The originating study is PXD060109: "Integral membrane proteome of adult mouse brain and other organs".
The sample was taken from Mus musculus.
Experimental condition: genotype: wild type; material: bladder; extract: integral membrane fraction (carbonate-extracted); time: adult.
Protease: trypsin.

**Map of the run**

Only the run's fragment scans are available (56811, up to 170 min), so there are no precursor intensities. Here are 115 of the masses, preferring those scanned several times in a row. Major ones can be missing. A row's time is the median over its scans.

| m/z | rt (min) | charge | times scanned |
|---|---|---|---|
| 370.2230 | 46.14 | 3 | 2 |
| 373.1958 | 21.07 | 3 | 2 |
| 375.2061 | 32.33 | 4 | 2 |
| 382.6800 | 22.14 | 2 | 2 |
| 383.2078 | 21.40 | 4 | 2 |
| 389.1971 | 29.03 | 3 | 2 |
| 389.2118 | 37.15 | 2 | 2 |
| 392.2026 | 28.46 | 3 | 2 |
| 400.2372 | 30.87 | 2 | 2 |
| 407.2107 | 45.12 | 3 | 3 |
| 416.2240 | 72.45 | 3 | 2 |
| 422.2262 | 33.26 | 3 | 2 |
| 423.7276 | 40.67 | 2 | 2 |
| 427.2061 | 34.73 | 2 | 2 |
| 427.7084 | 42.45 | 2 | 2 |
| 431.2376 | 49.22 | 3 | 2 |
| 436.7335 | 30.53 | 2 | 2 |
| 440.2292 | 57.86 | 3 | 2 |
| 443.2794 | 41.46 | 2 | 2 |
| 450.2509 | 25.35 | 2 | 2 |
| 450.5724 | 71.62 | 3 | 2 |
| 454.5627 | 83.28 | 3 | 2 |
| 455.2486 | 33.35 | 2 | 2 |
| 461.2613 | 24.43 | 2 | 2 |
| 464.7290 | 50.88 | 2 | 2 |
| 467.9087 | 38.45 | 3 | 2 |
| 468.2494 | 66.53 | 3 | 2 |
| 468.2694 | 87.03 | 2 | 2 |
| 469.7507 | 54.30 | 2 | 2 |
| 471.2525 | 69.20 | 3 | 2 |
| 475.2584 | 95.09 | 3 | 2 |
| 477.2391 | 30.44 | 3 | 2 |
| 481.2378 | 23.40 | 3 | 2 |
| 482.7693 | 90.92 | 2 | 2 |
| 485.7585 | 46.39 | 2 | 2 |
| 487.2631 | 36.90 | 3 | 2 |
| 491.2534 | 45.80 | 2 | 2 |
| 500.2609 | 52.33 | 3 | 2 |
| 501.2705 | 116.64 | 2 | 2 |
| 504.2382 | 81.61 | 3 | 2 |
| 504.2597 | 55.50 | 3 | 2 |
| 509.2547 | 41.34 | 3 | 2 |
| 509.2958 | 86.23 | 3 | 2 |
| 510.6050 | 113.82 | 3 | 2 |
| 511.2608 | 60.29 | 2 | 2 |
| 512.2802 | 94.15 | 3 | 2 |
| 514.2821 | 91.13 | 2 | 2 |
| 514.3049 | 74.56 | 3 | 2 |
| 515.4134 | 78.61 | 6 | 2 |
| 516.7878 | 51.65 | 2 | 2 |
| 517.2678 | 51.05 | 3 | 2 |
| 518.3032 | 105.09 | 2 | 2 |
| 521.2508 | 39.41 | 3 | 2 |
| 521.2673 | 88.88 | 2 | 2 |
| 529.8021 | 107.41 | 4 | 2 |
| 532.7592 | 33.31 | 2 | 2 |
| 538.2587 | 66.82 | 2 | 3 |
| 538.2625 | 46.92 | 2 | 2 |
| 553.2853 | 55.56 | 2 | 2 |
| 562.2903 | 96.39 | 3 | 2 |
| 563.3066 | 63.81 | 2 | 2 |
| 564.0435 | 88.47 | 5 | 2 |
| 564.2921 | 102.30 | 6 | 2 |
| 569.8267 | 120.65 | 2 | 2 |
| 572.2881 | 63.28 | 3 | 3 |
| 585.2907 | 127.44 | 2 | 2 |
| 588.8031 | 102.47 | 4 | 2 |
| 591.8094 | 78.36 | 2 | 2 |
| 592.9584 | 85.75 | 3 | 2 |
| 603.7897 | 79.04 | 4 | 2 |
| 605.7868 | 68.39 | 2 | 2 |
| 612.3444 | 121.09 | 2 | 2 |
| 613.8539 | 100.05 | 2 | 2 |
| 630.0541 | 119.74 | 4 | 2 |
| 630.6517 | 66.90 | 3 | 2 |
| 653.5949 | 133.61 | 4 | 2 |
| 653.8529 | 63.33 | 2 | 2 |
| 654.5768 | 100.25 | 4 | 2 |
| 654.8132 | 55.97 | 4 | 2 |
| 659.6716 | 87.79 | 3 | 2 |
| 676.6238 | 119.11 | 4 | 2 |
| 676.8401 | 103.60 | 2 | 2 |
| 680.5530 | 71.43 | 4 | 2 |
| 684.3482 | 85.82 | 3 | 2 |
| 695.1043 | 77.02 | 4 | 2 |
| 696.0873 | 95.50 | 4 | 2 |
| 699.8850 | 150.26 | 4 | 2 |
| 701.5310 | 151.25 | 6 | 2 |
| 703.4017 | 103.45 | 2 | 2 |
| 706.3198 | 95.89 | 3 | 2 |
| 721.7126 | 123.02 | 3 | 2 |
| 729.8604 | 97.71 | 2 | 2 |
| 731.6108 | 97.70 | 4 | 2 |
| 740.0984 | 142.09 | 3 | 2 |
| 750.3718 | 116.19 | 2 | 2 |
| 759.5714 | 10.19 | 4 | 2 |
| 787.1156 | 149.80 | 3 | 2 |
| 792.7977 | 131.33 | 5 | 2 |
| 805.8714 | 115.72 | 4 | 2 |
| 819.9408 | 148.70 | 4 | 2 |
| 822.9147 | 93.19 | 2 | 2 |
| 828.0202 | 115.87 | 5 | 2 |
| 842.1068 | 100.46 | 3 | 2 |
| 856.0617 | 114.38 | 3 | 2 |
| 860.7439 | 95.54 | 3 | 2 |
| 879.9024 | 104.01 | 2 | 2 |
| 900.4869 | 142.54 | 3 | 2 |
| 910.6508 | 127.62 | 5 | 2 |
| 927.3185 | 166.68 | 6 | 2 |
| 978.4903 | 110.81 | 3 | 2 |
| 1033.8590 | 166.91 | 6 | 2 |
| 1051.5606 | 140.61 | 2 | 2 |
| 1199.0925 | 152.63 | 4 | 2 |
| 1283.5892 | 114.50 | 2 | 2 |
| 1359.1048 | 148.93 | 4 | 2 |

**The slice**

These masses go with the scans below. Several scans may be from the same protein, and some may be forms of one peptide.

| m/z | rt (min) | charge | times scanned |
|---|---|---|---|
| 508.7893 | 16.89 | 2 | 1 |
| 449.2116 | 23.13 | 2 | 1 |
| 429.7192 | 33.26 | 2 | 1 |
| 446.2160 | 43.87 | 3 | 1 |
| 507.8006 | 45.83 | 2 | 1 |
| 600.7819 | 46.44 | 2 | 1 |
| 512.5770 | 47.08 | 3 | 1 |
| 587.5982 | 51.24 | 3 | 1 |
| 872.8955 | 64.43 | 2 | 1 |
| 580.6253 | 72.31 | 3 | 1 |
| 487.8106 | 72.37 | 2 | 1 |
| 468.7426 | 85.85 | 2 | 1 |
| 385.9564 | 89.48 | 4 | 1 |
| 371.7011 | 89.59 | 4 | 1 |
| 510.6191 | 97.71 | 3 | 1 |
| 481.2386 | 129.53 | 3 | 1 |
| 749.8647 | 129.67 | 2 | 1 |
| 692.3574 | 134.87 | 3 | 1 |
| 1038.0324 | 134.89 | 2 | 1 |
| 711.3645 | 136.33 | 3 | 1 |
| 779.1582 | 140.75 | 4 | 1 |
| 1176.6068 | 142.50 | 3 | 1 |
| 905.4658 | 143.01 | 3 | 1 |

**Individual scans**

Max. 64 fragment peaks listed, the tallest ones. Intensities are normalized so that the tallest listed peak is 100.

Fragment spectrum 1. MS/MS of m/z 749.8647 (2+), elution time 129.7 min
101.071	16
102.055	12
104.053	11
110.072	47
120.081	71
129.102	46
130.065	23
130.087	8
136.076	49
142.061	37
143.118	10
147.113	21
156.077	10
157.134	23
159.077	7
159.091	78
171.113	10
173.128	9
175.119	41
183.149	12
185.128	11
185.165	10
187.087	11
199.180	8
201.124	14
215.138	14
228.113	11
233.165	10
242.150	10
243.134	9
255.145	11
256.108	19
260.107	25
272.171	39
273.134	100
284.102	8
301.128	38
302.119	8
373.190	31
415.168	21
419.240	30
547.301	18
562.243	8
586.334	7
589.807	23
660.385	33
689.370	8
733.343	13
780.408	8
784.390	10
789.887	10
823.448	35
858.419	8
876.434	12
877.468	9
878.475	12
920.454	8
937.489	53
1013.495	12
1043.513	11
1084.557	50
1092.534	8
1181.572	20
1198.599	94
Fragment matches:
y(1)	175.12
y(2)	272.17
y(3)	419.24
y(4)	547.30
y(5)	660.39
y(6)	823.45
y(7)	937.49
y(8)	1084.56
y(9)	1198.60
b(2)	301.13
b(3)	415.17
b(4)	562.24
y(2)-NH3	255.15
y(7)-NH3	920.45
y(9)-NH3	1181.57
a(2)	273.13
internal LQ	242.15
imm(Q)	101.07
imm(F)	120.08
imm(Y)	136.08
imm(W)	159.09
Top hit: (+57.02)-GWNFNYLQFPR, probability 70%
From: Sphingosine-1-phosphate lyase 1 (Sgpl1, Q8R0X7), if the peptide is right

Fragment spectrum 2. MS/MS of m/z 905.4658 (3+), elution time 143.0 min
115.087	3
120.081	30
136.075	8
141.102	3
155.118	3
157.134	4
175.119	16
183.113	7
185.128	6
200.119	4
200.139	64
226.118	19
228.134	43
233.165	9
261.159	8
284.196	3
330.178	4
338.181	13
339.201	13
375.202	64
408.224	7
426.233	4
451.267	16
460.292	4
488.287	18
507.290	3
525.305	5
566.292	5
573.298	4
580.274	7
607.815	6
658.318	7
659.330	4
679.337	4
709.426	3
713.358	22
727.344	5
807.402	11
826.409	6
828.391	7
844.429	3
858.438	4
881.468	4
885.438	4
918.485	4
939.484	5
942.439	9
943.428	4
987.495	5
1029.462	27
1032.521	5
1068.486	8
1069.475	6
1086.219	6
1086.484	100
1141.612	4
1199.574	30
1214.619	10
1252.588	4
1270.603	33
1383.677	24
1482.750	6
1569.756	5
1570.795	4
Fragment matches:
y(1)	175.12
y(2)	338.18
y(3)	451.27
y(4)	566.29
y(5)	713.36
y(6)	828.39
y(7)	942.44
y(8)	1029.46
y(9)	1086.48
y(10)	1199.57
y(11)	1270.60
y(12)	1383.68
y(13)	1482.75
b(2)	228.13
b(3)	375.20
b(4)	488.29
b(7)	807.40
b(9)	1032.52
y(9)-H2O	1068.49
y(11)-H2O	1252.59
b(11)-H2O	1214.62
a(2)	200.14
a(4)	460.29
internal IA-CO	157.13
internal IA	185.13
internal PQ	226.12
internal IF-CO	233.17
internal IF	261.16
internal VIA	284.20
internal PQL	339.20
internal PQLS	426.23
internal PQLSV	525.31
imm(F)	120.08
imm(Y)	136.08
Top hit: NIFIFGDPQLSVIALGSNDFDIYR, probability 99%
From: Sphingosine-1-phosphate lyase 1 (Sgpl1, Q8R0X7)

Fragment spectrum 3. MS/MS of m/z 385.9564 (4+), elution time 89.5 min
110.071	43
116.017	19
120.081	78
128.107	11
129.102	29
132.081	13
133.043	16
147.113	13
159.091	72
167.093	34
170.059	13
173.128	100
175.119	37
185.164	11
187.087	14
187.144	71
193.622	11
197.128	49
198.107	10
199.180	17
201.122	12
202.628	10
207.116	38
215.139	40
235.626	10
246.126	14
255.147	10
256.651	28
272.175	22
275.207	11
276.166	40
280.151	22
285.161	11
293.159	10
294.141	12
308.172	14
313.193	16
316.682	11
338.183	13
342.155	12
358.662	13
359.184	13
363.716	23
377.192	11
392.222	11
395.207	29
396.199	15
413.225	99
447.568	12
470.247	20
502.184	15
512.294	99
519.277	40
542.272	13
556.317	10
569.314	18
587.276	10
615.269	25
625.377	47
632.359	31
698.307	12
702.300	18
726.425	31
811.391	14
Fragment matches: nothing assigned
Top hit: no reliable match

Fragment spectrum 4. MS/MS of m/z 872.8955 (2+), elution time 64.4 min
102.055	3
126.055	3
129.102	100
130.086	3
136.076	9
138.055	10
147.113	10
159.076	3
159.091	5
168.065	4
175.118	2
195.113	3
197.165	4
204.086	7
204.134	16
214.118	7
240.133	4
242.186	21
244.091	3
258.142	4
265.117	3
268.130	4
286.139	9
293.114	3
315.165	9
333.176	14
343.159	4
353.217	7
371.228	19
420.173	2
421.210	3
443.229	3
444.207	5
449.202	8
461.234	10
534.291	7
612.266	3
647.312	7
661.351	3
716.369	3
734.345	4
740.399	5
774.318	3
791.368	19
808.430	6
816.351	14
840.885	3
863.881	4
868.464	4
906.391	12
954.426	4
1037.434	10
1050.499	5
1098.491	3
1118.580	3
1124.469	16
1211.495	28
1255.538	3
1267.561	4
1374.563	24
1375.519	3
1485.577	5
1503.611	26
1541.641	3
Fragment matches:
y(1)	147.11
y(2)	204.13
y(3)	333.18
y(4)	461.23
y(5)	647.31
y(6)	734.35
y(7)	791.37
y(8)	906.39
y(9)	1037.43
y(10)	1124.47
y(11)	1211.50
y(12)	1374.56
y(13)	1503.61
y(14)^2	816.35
b(2)	242.19
b(3)	371.23
b(4)	534.29
b(8)	954.43
b(10)	1098.49
b(13)	1541.64
y(1)-H2O	129.10
y(1)-NH3	130.09
y(3)-H2O	315.17
y(4)-H2O	443.23
y(4)-NH3	444.21
y(13)-H2O	1485.58
b(3)-H2O	353.22
p-H2O^2	863.88
internal KE-H2O	240.13
internal KE	258.14
internal EY-CO	265.12
internal EY	293.11
internal KEY	421.21
imm(E)	102.06
imm(Y)	136.08
imm(W)	159.09
Top hit: LKEYSSMDGSWQEGK, probability 99%
From: Sphingosine-1-phosphate lyase 1 (Sgpl1, Q8R0X7)

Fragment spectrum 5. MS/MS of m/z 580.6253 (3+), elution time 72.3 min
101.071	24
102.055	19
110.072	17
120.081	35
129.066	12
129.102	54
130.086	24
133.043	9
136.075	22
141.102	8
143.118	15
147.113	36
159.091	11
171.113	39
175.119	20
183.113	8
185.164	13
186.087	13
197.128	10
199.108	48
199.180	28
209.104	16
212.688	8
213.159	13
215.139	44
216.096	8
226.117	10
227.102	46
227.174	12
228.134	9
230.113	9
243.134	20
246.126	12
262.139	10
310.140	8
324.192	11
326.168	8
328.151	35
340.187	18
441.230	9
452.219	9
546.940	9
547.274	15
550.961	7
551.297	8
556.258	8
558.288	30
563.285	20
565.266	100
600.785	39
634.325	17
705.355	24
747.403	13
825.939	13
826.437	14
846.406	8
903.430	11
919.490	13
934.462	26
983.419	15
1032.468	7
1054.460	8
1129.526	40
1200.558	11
Fragment matches:
y(1)	147.11
y(2)	262.14
y(8)	903.43
y(8)^2	452.22
y(9)	1032.47
y(10)	1129.53
y(10)^2	565.27
y(11)	1200.56
y(11)^2	600.79
y(15)^3	546.94
b(2)	199.11
b(3)	328.15
b(4)	441.23
y(1)-H2O	129.10
y(1)-NH3	130.09
y(10)-H2O^2	556.26
b(3)-H2O	310.14
a(2)	171.11
internal PEI	340.19
imm(E)	102.06
imm(H)	110.07
imm(F)	120.08
y(15)^3 M+1	547.27
Top hit: TPEIVAPESAH(+57.02)AAFDK, probability 65%
From: Sphingosine-1-phosphate lyase 1 (Sgpl1, Q8R0X7), if the peptide is right

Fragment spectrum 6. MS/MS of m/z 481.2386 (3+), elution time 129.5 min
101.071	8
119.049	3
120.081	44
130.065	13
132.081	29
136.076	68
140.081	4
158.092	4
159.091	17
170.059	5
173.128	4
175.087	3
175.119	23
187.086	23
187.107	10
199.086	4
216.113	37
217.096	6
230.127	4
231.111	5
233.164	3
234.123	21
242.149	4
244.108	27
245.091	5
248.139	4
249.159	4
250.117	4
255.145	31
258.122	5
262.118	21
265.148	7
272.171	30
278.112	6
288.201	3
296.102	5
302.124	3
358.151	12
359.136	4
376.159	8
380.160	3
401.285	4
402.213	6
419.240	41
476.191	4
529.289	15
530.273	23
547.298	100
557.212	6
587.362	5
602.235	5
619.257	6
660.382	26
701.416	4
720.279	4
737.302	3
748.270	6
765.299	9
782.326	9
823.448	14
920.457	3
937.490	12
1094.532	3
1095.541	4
Fragment matches:
y(1)	175.12
y(2)	272.17
y(3)	419.24
y(4)	547.30
y(5)	660.38
y(6)	823.45
y(7)	937.49
b(2)	244.11
b(3)	358.15
b(5)	619.26
b(6)	782.33
y(1)-NH3	158.09
y(2)-NH3	255.15
y(3)-NH3	402.21
y(4)-H2O	529.29
y(4)-NH3	530.27
y(7)-NH3	920.46
b(5)-NH3	602.24
b(6)-NH3	765.30
a(2)	216.11
internal NF-CO	234.12
internal LQ	242.15
internal NY-CO	250.12
internal NF	262.12
internal NY	278.11
internal NFN	376.16
imm(Q)	101.07
imm(F)	120.08
imm(Y)	136.08
imm(W)	159.09
Top hit: GWNFNYLQFPR, probability 99%
From: Sphingosine-1-phosphate lyase 1 (Sgpl1, Q8R0X7)

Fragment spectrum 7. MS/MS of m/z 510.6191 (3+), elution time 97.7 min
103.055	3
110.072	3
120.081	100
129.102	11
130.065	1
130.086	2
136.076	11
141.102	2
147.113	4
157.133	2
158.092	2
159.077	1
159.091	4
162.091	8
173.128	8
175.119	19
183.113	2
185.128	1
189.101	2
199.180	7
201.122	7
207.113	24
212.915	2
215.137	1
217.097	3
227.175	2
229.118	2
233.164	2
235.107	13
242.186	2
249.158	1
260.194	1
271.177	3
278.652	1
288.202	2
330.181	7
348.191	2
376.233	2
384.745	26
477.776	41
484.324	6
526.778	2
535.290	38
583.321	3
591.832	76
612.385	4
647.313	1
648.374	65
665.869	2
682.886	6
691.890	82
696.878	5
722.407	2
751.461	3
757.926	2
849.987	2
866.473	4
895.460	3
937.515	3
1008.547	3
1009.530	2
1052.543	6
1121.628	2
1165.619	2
Fragment matches:
y(1)	175.12
y(2)	288.20
y(4)	484.32
y(5)	612.39
y(6)^2	384.75
y(8)^2	477.78
y(9)^2	535.29
y(10)^2	591.83
y(11)^2	648.37
y(12)^2	691.89
b(2)	235.11
b(3)	348.19
y(1)-NH3	158.09
y(2)-NH3	271.18
y(6)-NH3	751.46
y(6)-NH3^2	376.23
y(8)-NH3	937.52
y(9)-NH3	1052.54
y(9)-NH3^2	526.78
y(10)-NH3^2	583.32
y(12)-H2O^2	682.89
b(2)-H2O	217.10
b(3)-H2O	330.18
a(2)	207.11
internal SI-CO	173.13
internal SI-H2O	183.11
internal IL-CO	199.18
internal SI	201.12
internal IL	227.18
internal LD	229.12
imm(F)	120.08
Top hit: FSILDADRQPVLR, probability 99%
From: Phospholipid scramblase 3 (Plscr3, Q9JIZ9)

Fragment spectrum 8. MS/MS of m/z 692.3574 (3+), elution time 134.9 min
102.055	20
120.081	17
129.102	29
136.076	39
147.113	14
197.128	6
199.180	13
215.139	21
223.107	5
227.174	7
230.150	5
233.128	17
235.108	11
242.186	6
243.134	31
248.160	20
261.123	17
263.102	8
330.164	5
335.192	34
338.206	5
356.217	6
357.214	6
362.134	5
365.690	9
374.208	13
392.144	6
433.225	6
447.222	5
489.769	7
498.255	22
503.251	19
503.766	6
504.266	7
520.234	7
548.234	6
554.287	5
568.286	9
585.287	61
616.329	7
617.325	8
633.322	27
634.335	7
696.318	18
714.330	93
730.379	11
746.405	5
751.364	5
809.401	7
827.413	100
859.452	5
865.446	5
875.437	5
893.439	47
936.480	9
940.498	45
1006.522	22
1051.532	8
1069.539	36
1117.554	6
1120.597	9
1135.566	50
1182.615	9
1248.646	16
Fragment matches:
y(1)	147.11
y(2)	248.16
y(3)	335.19
y(4)	498.26
y(5)	585.29
y(6)	714.33
y(7)	827.41
y(8)	940.50
y(9)	1069.54
y(10)	1182.62
b(2)	242.19
b(3)	357.21
b(5)	633.32
b(6)	730.38
b(6)^2	365.69
b(7)	893.44
b(7)^2	447.22
b(8)	1006.52
b(8)^2	503.77
b(9)	1135.57
b(9)^2	568.29
b(10)	1248.65
y(1)-H2O	129.10
y(2)-H2O	230.15
y(6)-H2O	696.32
y(7)-H2O	809.40
y(9)-H2O	1051.53
b(7)-H2O	875.44
b(9)-H2O	1117.55
a(7)	865.45
internal IL-CO	199.18
internal LE-CO	215.14
internal IL	227.17
internal PY-CO	233.13
internal DF-CO	235.11
internal LE	243.13
internal PY	261.12
internal DF	263.10
internal LES	330.16
internal LEI-H2O	338.21
internal LEI	356.22
internal PYL	374.21
internal DFE	392.14
internal EPYL	503.25
internal PYLEI	616.33
imm(E)	102.06
imm(F)	120.08
imm(Y)	136.08
b(8)^2 M+1	504.27
Top hit: LKDFEPYLEILESYSTK, probability 99%
From: Sphingosine-1-phosphate lyase 1 (Sgpl1, Q8R0X7)

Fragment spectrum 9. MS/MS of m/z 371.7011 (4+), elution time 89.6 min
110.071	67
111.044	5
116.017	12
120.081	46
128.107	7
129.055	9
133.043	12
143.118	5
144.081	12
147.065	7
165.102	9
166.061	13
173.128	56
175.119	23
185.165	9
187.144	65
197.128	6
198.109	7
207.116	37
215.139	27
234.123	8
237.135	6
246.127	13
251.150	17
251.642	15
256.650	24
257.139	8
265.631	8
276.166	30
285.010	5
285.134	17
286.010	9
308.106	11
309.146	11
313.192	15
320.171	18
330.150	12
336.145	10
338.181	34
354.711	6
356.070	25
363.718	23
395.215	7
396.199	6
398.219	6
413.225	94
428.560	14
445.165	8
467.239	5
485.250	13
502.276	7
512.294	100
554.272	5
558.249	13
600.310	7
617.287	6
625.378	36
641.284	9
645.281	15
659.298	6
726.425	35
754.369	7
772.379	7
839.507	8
Fragment matches:
y(1)	175.12
y(2)	276.17
y(3)	413.23
y(3)^2	207.12
y(4)	512.29
y(4)^2	256.65
y(5)	625.38
y(5)^2	313.19
y(6)	726.43
y(6)^2	363.72
y(7)	839.51
y(10)^3	428.56
b(3)	338.18
b(4)	485.25
b(5)	645.28
y(3)-H2O	395.22
y(3)-NH3	396.20
y(3)-H2O^2	198.11
y(6)-H2O^2	354.71
b(3)-H2O	320.17
b(4)-H2O	467.24
b(4)-H2O^2	234.12
a(2)	173.13
a(5)	617.29
internal IT-CO	187.14
internal IT-H2O	197.13
internal IT	215.14
internal VH	237.14
internal IH	251.15
internal HF-CO	257.14
internal HF	285.13
internal FC(+57.02)	308.11
internal IHF	398.22
internal HFC(+57.02)	445.17
internal IHFC(+57.02)	558.25
imm(H)	110.07
imm(F)	120.08
imm(C(cam))	133.04
Top hit: SIHFC(+57.02)ITLVHTR, probability 99%
From: Sphingosine-1-phosphate lyase 1 (Sgpl1, Q8R0X7)

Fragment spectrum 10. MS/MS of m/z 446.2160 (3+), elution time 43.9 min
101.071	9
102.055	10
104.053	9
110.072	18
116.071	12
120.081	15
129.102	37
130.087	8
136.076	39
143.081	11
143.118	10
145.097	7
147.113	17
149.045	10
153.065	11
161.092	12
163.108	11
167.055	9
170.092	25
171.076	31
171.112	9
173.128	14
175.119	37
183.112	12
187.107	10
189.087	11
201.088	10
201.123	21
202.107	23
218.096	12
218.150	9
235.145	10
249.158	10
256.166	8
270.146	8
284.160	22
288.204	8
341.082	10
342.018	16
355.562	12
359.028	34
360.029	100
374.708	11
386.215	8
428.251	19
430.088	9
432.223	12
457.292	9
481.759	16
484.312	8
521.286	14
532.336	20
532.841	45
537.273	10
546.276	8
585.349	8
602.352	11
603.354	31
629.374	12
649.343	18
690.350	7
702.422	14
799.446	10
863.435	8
Fragment matches:
y(1)	175.12
y(4)	521.29
y(5)	649.34
y(6)^2	374.71
y(7)	863.44
y(7)^2	432.22
y(8)^2	481.76
y(9)^2	546.28
y(5)-CH4SO	585.35
y(7)-CH4SO	799.45
y(9)-H2O^2	537.27
a(2)	218.10
imm(Q)	101.07
imm(E)	102.06
imm(M)	104.05
Top hit: NMEVDVQAM(+15.99)KR, probability 99%
From: Sphingosine-1-phosphate lyase 1 (Sgpl1, Q8R0X7)

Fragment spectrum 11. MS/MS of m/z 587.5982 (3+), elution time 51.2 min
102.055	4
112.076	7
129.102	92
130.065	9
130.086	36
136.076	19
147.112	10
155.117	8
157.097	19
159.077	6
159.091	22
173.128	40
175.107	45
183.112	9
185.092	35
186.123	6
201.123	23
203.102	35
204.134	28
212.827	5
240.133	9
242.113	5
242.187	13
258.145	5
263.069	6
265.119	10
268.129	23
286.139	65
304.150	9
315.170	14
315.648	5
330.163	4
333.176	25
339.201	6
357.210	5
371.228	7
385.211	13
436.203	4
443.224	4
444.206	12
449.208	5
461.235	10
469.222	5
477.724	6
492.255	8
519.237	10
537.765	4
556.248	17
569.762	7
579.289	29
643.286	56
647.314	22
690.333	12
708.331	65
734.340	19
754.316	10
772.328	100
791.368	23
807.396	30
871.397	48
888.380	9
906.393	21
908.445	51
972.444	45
Relative to scan 4, this peptide measures about 16.00 Da heavier. Shared peaks include that scan's y(1), y(2), y(3), y(4), y(5), y(6), y(7) and y(8).
Fragment matches:
y(1)	147.11
y(2)	204.13
y(3)	333.18
y(4)	461.24
y(5)	647.31
y(6)	734.34
y(7)	791.37
y(8)	906.39
b(2)	242.19
b(3)	371.23
y(1)-H2O	129.10
y(1)-NH3	130.09
y(2)-H2O	186.12
y(3)-H2O	315.17
y(4)-H2O	443.22
y(4)-NH3	444.21
y(5)-NH3^2	315.65
y(8)-H2O	888.38
imm(E)	102.06
imm(Y)	136.08
imm(W)	159.09
Top hit: LKEYSSM(+15.99)DGSWQEGK, probability 99%
From: Sphingosine-1-phosphate lyase 1 (Sgpl1, Q8R0X7)
Another precursor seems to contribute: TTTVESSFM(+15.99)R [z=2] - b(2) 203.10, b(3) 304.15, y(3) 469.22, y(5) 643.29, y(6) 772.33, y(7) 871.40, y(8) 972.44

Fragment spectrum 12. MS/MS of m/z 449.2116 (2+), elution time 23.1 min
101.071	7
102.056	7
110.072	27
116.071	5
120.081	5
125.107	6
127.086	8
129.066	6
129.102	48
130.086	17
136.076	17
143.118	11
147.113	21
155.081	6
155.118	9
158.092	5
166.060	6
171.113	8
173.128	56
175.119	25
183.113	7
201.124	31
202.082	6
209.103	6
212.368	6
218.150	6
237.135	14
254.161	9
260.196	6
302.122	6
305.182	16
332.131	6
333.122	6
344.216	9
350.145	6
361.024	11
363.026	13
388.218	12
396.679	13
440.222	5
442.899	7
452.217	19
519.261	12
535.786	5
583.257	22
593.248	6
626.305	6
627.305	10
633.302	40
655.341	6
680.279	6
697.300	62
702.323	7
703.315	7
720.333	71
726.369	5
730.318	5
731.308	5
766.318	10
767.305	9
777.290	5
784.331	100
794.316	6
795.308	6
Fragment matches:
y(1)	147.11
y(2)	218.15
y(3)	305.18
y(4)	452.22
y(5)	583.26
y(6)	697.30
y(7)	784.33
b(2)	201.12
b(5)	593.25
b(6)	680.28
y(1)-H2O	129.10
y(1)-NH3	130.09
y(4)-CH4SO	388.22
y(5)-CH4SO	519.26
y(6)-CH4SO	633.30
y(7)-CH4SO	720.33
y(7)-H2O	766.32
y(7)-NH3	767.31
b(2)-H2O	183.11
a(2)	173.13
internal SN	202.08
internal SNM	333.12
Top hit: LSNMM(+15.99)SAK, probability 98%
From: Sphingosine-1-phosphate lyase 1 (Sgpl1, Q8R0X7)

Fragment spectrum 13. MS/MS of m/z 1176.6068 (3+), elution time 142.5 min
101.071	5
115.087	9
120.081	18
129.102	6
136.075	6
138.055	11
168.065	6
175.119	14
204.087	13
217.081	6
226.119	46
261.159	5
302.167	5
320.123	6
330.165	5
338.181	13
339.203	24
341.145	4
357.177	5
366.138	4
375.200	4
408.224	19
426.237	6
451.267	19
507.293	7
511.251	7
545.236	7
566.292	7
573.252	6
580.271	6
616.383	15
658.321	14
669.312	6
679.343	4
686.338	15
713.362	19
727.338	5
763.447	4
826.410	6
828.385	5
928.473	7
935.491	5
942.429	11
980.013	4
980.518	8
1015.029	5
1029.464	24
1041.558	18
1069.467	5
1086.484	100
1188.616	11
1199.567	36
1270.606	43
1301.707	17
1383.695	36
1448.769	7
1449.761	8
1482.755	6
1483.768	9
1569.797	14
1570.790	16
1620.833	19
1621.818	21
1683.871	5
Compared with scan 2, this peptide measures about 813.42 Da heavier. Shared peaks include that scan's y(6), y(7), y(8), y(9), y(10), y(11), y(12) and y(13). Moved by the same mass: scan 2's b(2) to 1041.56 (b(9) here), b(3) to 1188.62 (b(10) here), b(4) to 1301.71 (b(11) here), b(7) to 1620.83 (b(14) here).
Fragment matches:
y(1)	175.12
y(2)	338.18
y(3)	451.27
y(4)	566.29
y(5)	713.36
y(6)	828.39
y(7)	942.43
y(8)	1029.46
y(9)	1086.48
y(10)	1199.57
y(11)	1270.61
y(12)	1383.70
y(13)	1482.76
y(14)	1569.80
b(2)	217.08
b(3)	330.17
b(5)	573.25
b(6)	686.34
b(8)	928.47
b(9)	1041.56
b(10)	1188.62
b(11)	1301.71
b(12)	1448.77
b(14)	1620.83
b(17)^2	980.01
y(9)-NH3	1069.47
b(6)-NH3	669.31
a(3)	302.17
internal PQ	226.12
internal IF	261.16
internal FGD	320.12
internal PQL	339.20
internal DPQ	341.15
internal LEN	357.18
internal NIF	375.20
internal PQLS	426.24
imm(Q)	101.07
imm(F)	120.08
imm(Y)	136.08
b(17)^2 M+1	980.52
b(12) M+1	1449.76
y(13) M+1	1483.77
y(14) M+1	1570.79
Top hit: SELENIKNIFIFGDPQLSVIALGSNDFDIYR, probability 99%
From: Sphingosine-1-phosphate lyase 1 (Sgpl1, Q8R0X7)

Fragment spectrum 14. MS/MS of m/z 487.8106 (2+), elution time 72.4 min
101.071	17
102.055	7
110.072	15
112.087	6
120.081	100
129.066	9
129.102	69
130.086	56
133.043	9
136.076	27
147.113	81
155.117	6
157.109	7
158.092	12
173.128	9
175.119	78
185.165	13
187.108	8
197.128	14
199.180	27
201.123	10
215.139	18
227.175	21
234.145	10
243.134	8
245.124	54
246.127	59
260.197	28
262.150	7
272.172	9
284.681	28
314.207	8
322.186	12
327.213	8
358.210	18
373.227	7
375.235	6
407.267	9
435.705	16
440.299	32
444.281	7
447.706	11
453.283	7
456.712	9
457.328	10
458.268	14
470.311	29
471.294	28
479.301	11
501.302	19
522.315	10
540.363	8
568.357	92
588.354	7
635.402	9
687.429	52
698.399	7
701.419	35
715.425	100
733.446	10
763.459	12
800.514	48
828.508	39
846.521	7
Fragment matches:
y(1)	147.11
y(2)	260.20
y(3)	407.27
b(3)	327.21
b(4)	440.30
b(5)	568.36
b(5)^2	284.68
b(6)	715.43
b(7)	828.51
y(1)-H2O	129.10
y(1)-NH3	130.09
b(6)-NH3	698.40
a(5)	540.36
a(6)	687.43
a(7)	800.51
p-NH3^2	479.30
imm(Q)	101.07
imm(R-NH3)	112.09
imm(F)	120.08
Top hit: RVAIQFLK, probability 99%
From: Sphingosine-1-phosphate lyase 1 (Sgpl1, Q8R0X7)

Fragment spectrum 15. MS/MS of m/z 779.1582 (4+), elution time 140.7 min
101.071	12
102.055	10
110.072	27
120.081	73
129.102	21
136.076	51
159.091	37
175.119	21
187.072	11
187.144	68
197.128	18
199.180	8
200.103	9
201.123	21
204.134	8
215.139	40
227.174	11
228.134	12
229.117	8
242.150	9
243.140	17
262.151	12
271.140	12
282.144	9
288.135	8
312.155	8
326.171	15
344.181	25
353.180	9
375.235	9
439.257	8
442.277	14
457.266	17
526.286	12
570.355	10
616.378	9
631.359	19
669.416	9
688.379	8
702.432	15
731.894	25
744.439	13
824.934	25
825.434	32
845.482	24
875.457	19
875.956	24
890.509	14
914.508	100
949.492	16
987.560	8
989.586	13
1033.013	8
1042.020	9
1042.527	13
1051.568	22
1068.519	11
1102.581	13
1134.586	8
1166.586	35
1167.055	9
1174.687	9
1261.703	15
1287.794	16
Fragment matches:
y(1)	175.12
y(4)	442.28
y(6)	702.43
y(8)	914.51
y(9)	1051.57
y(9)^2	526.29
y(11)	1261.70
y(11)^2	631.36
y(12)^2	688.38
y(13)^2	731.89
y(14)^2	824.93
y(15)^2	875.46
y(18)^2	1042.02
b(2)	215.14
b(3)	344.18
b(4)	457.27
b(5)	570.36
b(6)	669.42
y(18)-H2O^2	1033.01
b(2)-H2O	197.13
b(3)-H2O	326.17
b(4)-H2O	439.26
a(2)	187.14
internal GE	187.07
internal LL-CO	199.18
internal QA	200.10
internal DI-CO	201.12
internal LL	227.17
internal VQ	228.13
internal DI	229.12
internal TW	288.14
imm(Q)	101.07
imm(E)	102.06
imm(H)	110.07
imm(F)	120.08
imm(Y)	136.08
imm(W)	159.09
y(14)^2 M+1	825.43
y(15)^2 M+1	875.96
y(18)^2 M+1	1042.53
Top hit: LTELLVQAYGEFTWSNPLHPDIFPGLR, probability 99%
From: Sphingosine-1-phosphate lyase 1 (Sgpl1, Q8R0X7)

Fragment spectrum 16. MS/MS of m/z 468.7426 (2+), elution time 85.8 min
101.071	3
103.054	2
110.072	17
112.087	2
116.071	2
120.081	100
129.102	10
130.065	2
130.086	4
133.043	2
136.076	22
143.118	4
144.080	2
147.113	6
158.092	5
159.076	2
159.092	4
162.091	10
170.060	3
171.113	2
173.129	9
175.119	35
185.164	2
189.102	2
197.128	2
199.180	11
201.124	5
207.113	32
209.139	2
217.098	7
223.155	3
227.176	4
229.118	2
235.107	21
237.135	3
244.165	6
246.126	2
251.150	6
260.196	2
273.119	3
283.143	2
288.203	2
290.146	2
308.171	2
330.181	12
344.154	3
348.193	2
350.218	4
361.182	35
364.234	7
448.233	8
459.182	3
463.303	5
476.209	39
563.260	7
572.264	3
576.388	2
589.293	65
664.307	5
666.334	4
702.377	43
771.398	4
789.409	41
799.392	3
Relative to scan 7, this peptide measures about 593.36 Da lighter. Recurring here: that scan's b(2), b(3) and y(1).
Fragment matches:
y(1)	175.12
y(2)	290.15
y(3)	361.18
y(4)	476.21
y(5)	589.29
y(6)	702.38
y(7)	789.41
b(2)	235.11
b(3)	348.19
y(1)-NH3	158.09
y(2)-NH3	273.12
y(3)-NH3	344.15
y(4)-NH3	459.18
y(5)-NH3	572.26
y(7)-H2O	771.40
b(2)-H2O	217.10
b(3)-H2O	330.18
a(2)	207.11
internal SI-CO	173.13
internal IL-CO	199.18
internal SI	201.12
internal IL	227.18
internal LD	229.12
imm(R-NH3)	112.09
imm(F)	120.08
Top hit: FSILDADR, probability 99%
From: Phospholipid scramblase 3 (Plscr3, Q9JIZ9)

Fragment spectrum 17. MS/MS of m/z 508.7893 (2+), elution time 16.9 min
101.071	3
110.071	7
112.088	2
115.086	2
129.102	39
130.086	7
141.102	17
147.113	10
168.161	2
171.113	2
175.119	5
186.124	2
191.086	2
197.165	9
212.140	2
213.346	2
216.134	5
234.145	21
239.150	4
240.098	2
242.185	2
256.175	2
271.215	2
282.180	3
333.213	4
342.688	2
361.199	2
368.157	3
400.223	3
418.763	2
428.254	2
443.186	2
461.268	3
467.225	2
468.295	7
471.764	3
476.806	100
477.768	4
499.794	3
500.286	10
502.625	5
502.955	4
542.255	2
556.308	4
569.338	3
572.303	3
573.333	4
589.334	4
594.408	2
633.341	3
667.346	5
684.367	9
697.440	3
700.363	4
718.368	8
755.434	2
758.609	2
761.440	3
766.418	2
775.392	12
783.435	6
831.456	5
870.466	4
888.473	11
Fragment matches:
y(1)	147.11
y(2)	234.15
y(3)	333.21
y(4)	461.27
y(5)	589.33
y(6)	718.37
y(7)	831.46
b(1)	186.12
b(3)	428.25
b(4)	556.31
b(5)	684.37
b(5)^2	342.69
b(6)	783.44
b(7)	870.47
y(1)-H2O	129.10
y(1)-NH3	130.09
y(2)-H2O	216.13
y(5)-NH3	572.30
y(6)-H2O	700.36
b(2)-NH3	282.18
b(5)-NH3	667.35
b(6)-NH3	766.42
a(2)	271.22
imm(Q)	101.07
Top hit: (+57.02)-KIEQQVSK, probability 50%; alternatively K(+57.02)IEQQVSK, probability 30%; alternatively KIE(+57.02)QQVSK, probability 5%
Localization is not certain.
From: Sphingosine-1-phosphate lyase 1 (Sgpl1, Q8R0X7)

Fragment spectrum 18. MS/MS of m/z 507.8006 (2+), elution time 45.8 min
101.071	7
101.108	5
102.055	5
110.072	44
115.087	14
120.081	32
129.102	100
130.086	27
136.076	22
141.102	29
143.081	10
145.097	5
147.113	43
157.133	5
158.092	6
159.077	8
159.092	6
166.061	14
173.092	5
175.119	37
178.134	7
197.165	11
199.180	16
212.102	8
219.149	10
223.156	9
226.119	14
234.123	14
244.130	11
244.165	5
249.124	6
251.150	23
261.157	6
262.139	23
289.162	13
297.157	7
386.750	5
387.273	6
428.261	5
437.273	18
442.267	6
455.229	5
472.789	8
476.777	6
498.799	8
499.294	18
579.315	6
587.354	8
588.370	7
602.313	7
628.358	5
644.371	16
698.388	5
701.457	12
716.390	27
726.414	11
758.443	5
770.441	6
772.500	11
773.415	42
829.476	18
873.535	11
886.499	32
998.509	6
Fragment matches:
y(1)	175.12
y(3)	387.27
y(5)	644.37
y(6)	773.42
y(7)	886.50
b(4)	442.27
y(1)-NH3	158.09
a(1)	101.11
p-H2O^2	498.80
imm(E)	102.06
Top hit: KLEAE(+57.02)IVR, probability 65%; alternatively KLE(+57.02)AEIVR, probability 5%
Localization is not certain.
From: Sphingosine-1-phosphate lyase 1 (Sgpl1, Q8R0X7), if the peptide is right

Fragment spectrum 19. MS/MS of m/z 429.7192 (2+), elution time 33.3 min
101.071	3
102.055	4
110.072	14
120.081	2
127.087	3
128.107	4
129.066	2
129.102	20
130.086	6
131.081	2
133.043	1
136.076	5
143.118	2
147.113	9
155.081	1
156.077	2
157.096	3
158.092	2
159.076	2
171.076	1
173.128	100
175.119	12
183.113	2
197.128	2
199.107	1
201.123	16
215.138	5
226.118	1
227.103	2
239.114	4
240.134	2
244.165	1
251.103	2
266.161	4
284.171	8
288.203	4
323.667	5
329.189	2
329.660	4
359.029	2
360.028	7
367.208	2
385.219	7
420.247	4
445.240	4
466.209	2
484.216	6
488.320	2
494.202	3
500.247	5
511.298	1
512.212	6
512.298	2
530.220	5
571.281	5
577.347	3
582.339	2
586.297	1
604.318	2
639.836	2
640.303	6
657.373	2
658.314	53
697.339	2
Fragment matches:
y(1)	147.11
y(2)	284.17
y(3)	385.22
y(4)	500.25
y(5)	571.28
y(6)	658.31
y(6)^2	329.66
b(2)	201.12
y(1)-H2O	129.10
y(1)-NH3	130.09
y(2)-H2O	266.16
y(3)-H2O	367.21
y(6)-H2O	640.30
b(2)-H2O	183.11
a(2)	173.13
internal SA-CO	131.08
internal SA	159.08
internal TH	239.11
imm(H)	110.07
Top hit: SISADTHK, probability 99%
From: Sphingosine-1-phosphate lyase 1 (Sgpl1, Q8R0X7)

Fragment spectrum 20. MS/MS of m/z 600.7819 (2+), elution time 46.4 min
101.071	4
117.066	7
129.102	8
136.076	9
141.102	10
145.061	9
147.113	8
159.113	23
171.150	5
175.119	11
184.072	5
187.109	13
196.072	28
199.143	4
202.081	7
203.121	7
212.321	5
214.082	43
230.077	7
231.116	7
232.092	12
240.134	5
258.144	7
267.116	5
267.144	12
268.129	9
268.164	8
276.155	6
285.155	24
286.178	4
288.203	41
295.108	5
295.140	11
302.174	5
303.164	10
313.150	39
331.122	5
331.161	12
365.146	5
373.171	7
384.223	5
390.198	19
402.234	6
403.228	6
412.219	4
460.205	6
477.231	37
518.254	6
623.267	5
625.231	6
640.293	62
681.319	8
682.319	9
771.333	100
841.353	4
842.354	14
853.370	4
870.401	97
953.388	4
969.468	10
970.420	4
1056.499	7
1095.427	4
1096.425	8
Fragment matches:
y(1)	147.11
y(2)	276.16
y(3)	390.20
y(4)	477.23
y(5)	640.29
y(6)	771.33
y(7)	870.40
y(8)	969.47
y(9)	1056.50
b(2)	145.06
b(3)	232.09
b(4)	331.16
y(1)-H2O	129.10
y(2)-H2O	258.14
y(3)-NH3	373.17
y(4)-NH3	460.21
y(5)-NH3	623.27
y(7)-NH3	853.37
b(3)-H2O	214.08
b(4)-H2O	313.15
b(5)-H2O	412.22
a(2)	117.07
a(4)	303.16
internal SV-CO	159.11
internal VV-CO	171.15
internal SN-H2O	184.07
internal SV	187.11
internal VV	199.14
internal SN	202.08
internal VM-CO	203.12
internal VM	231.12
internal MY-CO	267.12
internal SVV-H2O	268.16
internal SVV	286.18
internal MY	295.11
internal SNE	331.12
internal YSN	365.15
imm(Y)	136.08
Top hit: GSSVVMYSNEK, probability 99%
From: Sphingosine-1-phosphate lyase 1 (Sgpl1, Q8R0X7)
Another precursor seems to contribute: NDQC(+57.02)YDDIR [z=2] - y(1) 175.12, b(2) 230.08, y(2) 288.20, y(3) 403.23, y(4) 518.25, y(5) 681.32, y(6) 841.35

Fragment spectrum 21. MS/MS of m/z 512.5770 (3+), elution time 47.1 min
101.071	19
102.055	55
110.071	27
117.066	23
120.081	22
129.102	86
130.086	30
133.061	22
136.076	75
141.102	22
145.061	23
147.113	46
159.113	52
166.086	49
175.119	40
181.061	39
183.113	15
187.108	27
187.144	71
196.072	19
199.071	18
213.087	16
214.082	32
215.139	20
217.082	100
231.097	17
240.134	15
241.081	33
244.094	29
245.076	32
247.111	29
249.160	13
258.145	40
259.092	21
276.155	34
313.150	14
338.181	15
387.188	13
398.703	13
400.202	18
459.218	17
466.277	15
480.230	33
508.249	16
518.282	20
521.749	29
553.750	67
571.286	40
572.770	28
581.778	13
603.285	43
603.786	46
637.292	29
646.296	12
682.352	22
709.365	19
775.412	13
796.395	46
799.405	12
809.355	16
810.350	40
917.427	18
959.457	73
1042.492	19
Fragment matches:
y(1)	175.12
y(2)	338.18
y(3)	466.28
y(5)	709.37
y(6)	796.40
y(6)^2	398.70
y(7)	959.46
y(7)^2	480.23
y(8)^2	553.75
y(9)^2	603.29
b(2)	145.06
y(8)-CH4SO	1042.49
y(8)-CH4SO^2	521.75
y(9)-CH4SO^2	571.29
b(3)-H2O	214.08
b(4)-H2O	313.15
b(8)-H2O	809.36
a(2)	117.07
internal SNEK	459.22
imm(E)	102.06
imm(Y)	136.08
y(9)^2 M+1	603.79
Top hit: GSSVVM(+15.99)YSNEKYR, probability 99%
From: Sphingosine-1-phosphate lyase 1 (Sgpl1, Q8R0X7)

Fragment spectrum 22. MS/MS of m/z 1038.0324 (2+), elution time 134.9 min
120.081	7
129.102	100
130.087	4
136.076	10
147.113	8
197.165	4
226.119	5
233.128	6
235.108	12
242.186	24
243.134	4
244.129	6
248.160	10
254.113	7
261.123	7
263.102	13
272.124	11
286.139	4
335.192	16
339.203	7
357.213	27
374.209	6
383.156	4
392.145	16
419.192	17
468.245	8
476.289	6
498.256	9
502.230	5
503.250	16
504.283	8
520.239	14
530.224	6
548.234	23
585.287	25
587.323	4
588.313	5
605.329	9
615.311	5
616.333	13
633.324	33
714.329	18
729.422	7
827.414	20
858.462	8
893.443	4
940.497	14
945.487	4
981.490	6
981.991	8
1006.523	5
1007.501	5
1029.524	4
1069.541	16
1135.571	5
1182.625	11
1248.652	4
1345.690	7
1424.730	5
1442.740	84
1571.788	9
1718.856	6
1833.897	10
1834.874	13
The same neutral mass as scan 8, at another charge and at about the same time. Shared peaks include scan 8's y(3), y(4), y(5), y(6), y(7), y(8), y(9) and y(10).
Fragment matches:
y(1)	147.11
y(2)	248.16
y(3)	335.19
y(4)	498.26
y(5)	585.29
y(6)	714.33
y(7)	827.41
y(8)	940.50
y(9)	1069.54
y(10)	1182.63
y(11)	1345.69
y(12)	1442.74
y(13)	1571.79
y(14)	1718.86
y(16)^2	981.49
b(2)	242.19
b(3)	357.21
b(4)	504.28
b(5)	633.32
b(7)	893.44
b(8)	1006.52
b(9)	1135.57
b(10)	1248.65
y(1)-H2O	129.10
y(1)-NH3	130.09
y(12)-H2O	1424.73
b(3)-H2O	339.20
b(5)-H2O	615.31
a(4)	476.29
a(5)	605.33
p-NH3^2	1029.52
internal PY-CO	233.13
internal DF-CO	235.11
internal LE	243.13
internal KD	244.13
internal PY	261.12
internal DF	263.10
internal PYL	374.21
internal DFE	392.15
internal EPYL	503.25
internal KDFE	520.24
internal PYLEI	616.33
internal PYLEIL	729.42
imm(F)	120.08
imm(Y)	136.08
y(16)^2 M+1	981.99
Top hit: LKDFEPYLEILESYSTK, probability 99%
From: Sphingosine-1-phosphate lyase 1 (Sgpl1, Q8R0X7)

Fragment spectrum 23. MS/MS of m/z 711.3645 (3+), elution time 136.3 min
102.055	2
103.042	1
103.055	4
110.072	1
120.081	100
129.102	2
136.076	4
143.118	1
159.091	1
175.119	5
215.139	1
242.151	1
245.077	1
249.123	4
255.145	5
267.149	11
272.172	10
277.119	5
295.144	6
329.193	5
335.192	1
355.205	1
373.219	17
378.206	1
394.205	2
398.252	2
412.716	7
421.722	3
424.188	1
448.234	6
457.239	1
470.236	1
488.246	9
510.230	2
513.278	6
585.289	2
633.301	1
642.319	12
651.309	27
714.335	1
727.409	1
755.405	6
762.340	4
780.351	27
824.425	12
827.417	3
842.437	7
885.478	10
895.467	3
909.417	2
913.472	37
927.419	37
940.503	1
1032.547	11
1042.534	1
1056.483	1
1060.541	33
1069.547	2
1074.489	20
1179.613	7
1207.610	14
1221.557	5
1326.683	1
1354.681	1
Fragment matches:
y(3)	335.19
y(5)	585.29
y(6)	714.34
y(7)	827.42
y(8)	940.50
y(9)	1069.55
b(6)^2	394.21
y(1)-H2O	129.10
a(1)	143.12
imm(E)	102.06
imm(F)	120.08
imm(Y)	136.08
Top hit: (+57.02)-LKDFEPYLEILESYSTK, probability 35%
From: Sphingosine-1-phosphate lyase 1 (Sgpl1, Q8R0X7), if the peptide is right

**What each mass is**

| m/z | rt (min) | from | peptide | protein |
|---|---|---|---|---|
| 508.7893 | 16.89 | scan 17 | (+57.02)-KIEQQVSK (site uncertain) | Sgpl1 |
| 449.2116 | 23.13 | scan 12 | LSNMM(+15.99)SAK | Sgpl1 |
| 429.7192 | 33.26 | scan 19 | SISADTHK | Sgpl1 |
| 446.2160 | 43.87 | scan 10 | NMEVDVQAM(+15.99)KR | Sgpl1 |
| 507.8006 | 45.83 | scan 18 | KLEAE(+57.02)IVR (uncertain) | Sgpl1, if the peptide is right |
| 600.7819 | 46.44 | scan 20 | GSSVVMYSNEK | Sgpl1 |
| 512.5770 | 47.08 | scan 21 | GSSVVM(+15.99)YSNEKYR | Sgpl1 |
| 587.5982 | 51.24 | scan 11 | LKEYSSM(+15.99)DGSWQEGK | Sgpl1 |
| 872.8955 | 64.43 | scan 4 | LKEYSSMDGSWQEGK | Sgpl1 |
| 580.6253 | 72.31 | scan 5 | TPEIVAPESAH(+57.02)AAFDK (uncertain) | Sgpl1, if the peptide is right |
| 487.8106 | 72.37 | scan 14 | RVAIQFLK | Sgpl1 |
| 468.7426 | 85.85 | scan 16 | FSILDADR | Plscr3 |
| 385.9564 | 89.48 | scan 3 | no label | - |
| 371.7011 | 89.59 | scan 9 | SIHFC(+57.02)ITLVHTR | Sgpl1 |
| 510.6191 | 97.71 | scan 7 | FSILDADRQPVLR | Plscr3 |
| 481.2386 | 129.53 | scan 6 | GWNFNYLQFPR | Sgpl1 |
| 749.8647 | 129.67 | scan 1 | (+57.02)-GWNFNYLQFPR (uncertain) | Sgpl1, if the peptide is right |
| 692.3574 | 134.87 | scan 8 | LKDFEPYLEILESYSTK | Sgpl1 |
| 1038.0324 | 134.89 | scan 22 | LKDFEPYLEILESYSTK | Sgpl1 |
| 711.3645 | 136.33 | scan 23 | (+57.02)-LKDFEPYLEILESYSTK (only a guess) | Sgpl1, if the peptide is right |
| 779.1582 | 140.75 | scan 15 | LTELLVQAYGEFTWSNPLHPDIFPGLR | Sgpl1 |
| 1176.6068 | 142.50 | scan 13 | SELENIKNIFIFGDPQLSVIALGSNDFDIYR | Sgpl1 |
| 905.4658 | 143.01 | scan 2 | NIFIFGDPQLSVIALGSNDFDIYR | Sgpl1 |

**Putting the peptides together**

- Scans 2, 4, 6, 8, 9, 10, 11, 12, 13, 14, 15, 17, 19, 20, 21 and 22: 14 peptides of Sphingosine-1-phosphate lyase 1 (Sgpl1, Q8R0X7). These scans cover residues 9-25, 87-94, 130-144, 156-182, 264-274, 346-353, 360-372, 432-493 and 495-502 of its 568 residues. Scans 1, 5, 18 and 23 may belong here too.
- Scans 7 and 16: 2 peptides of Phospholipid scramblase 3 (Plscr3, Q9JIZ9). These scans cover residues 195-207 of its 296 residues.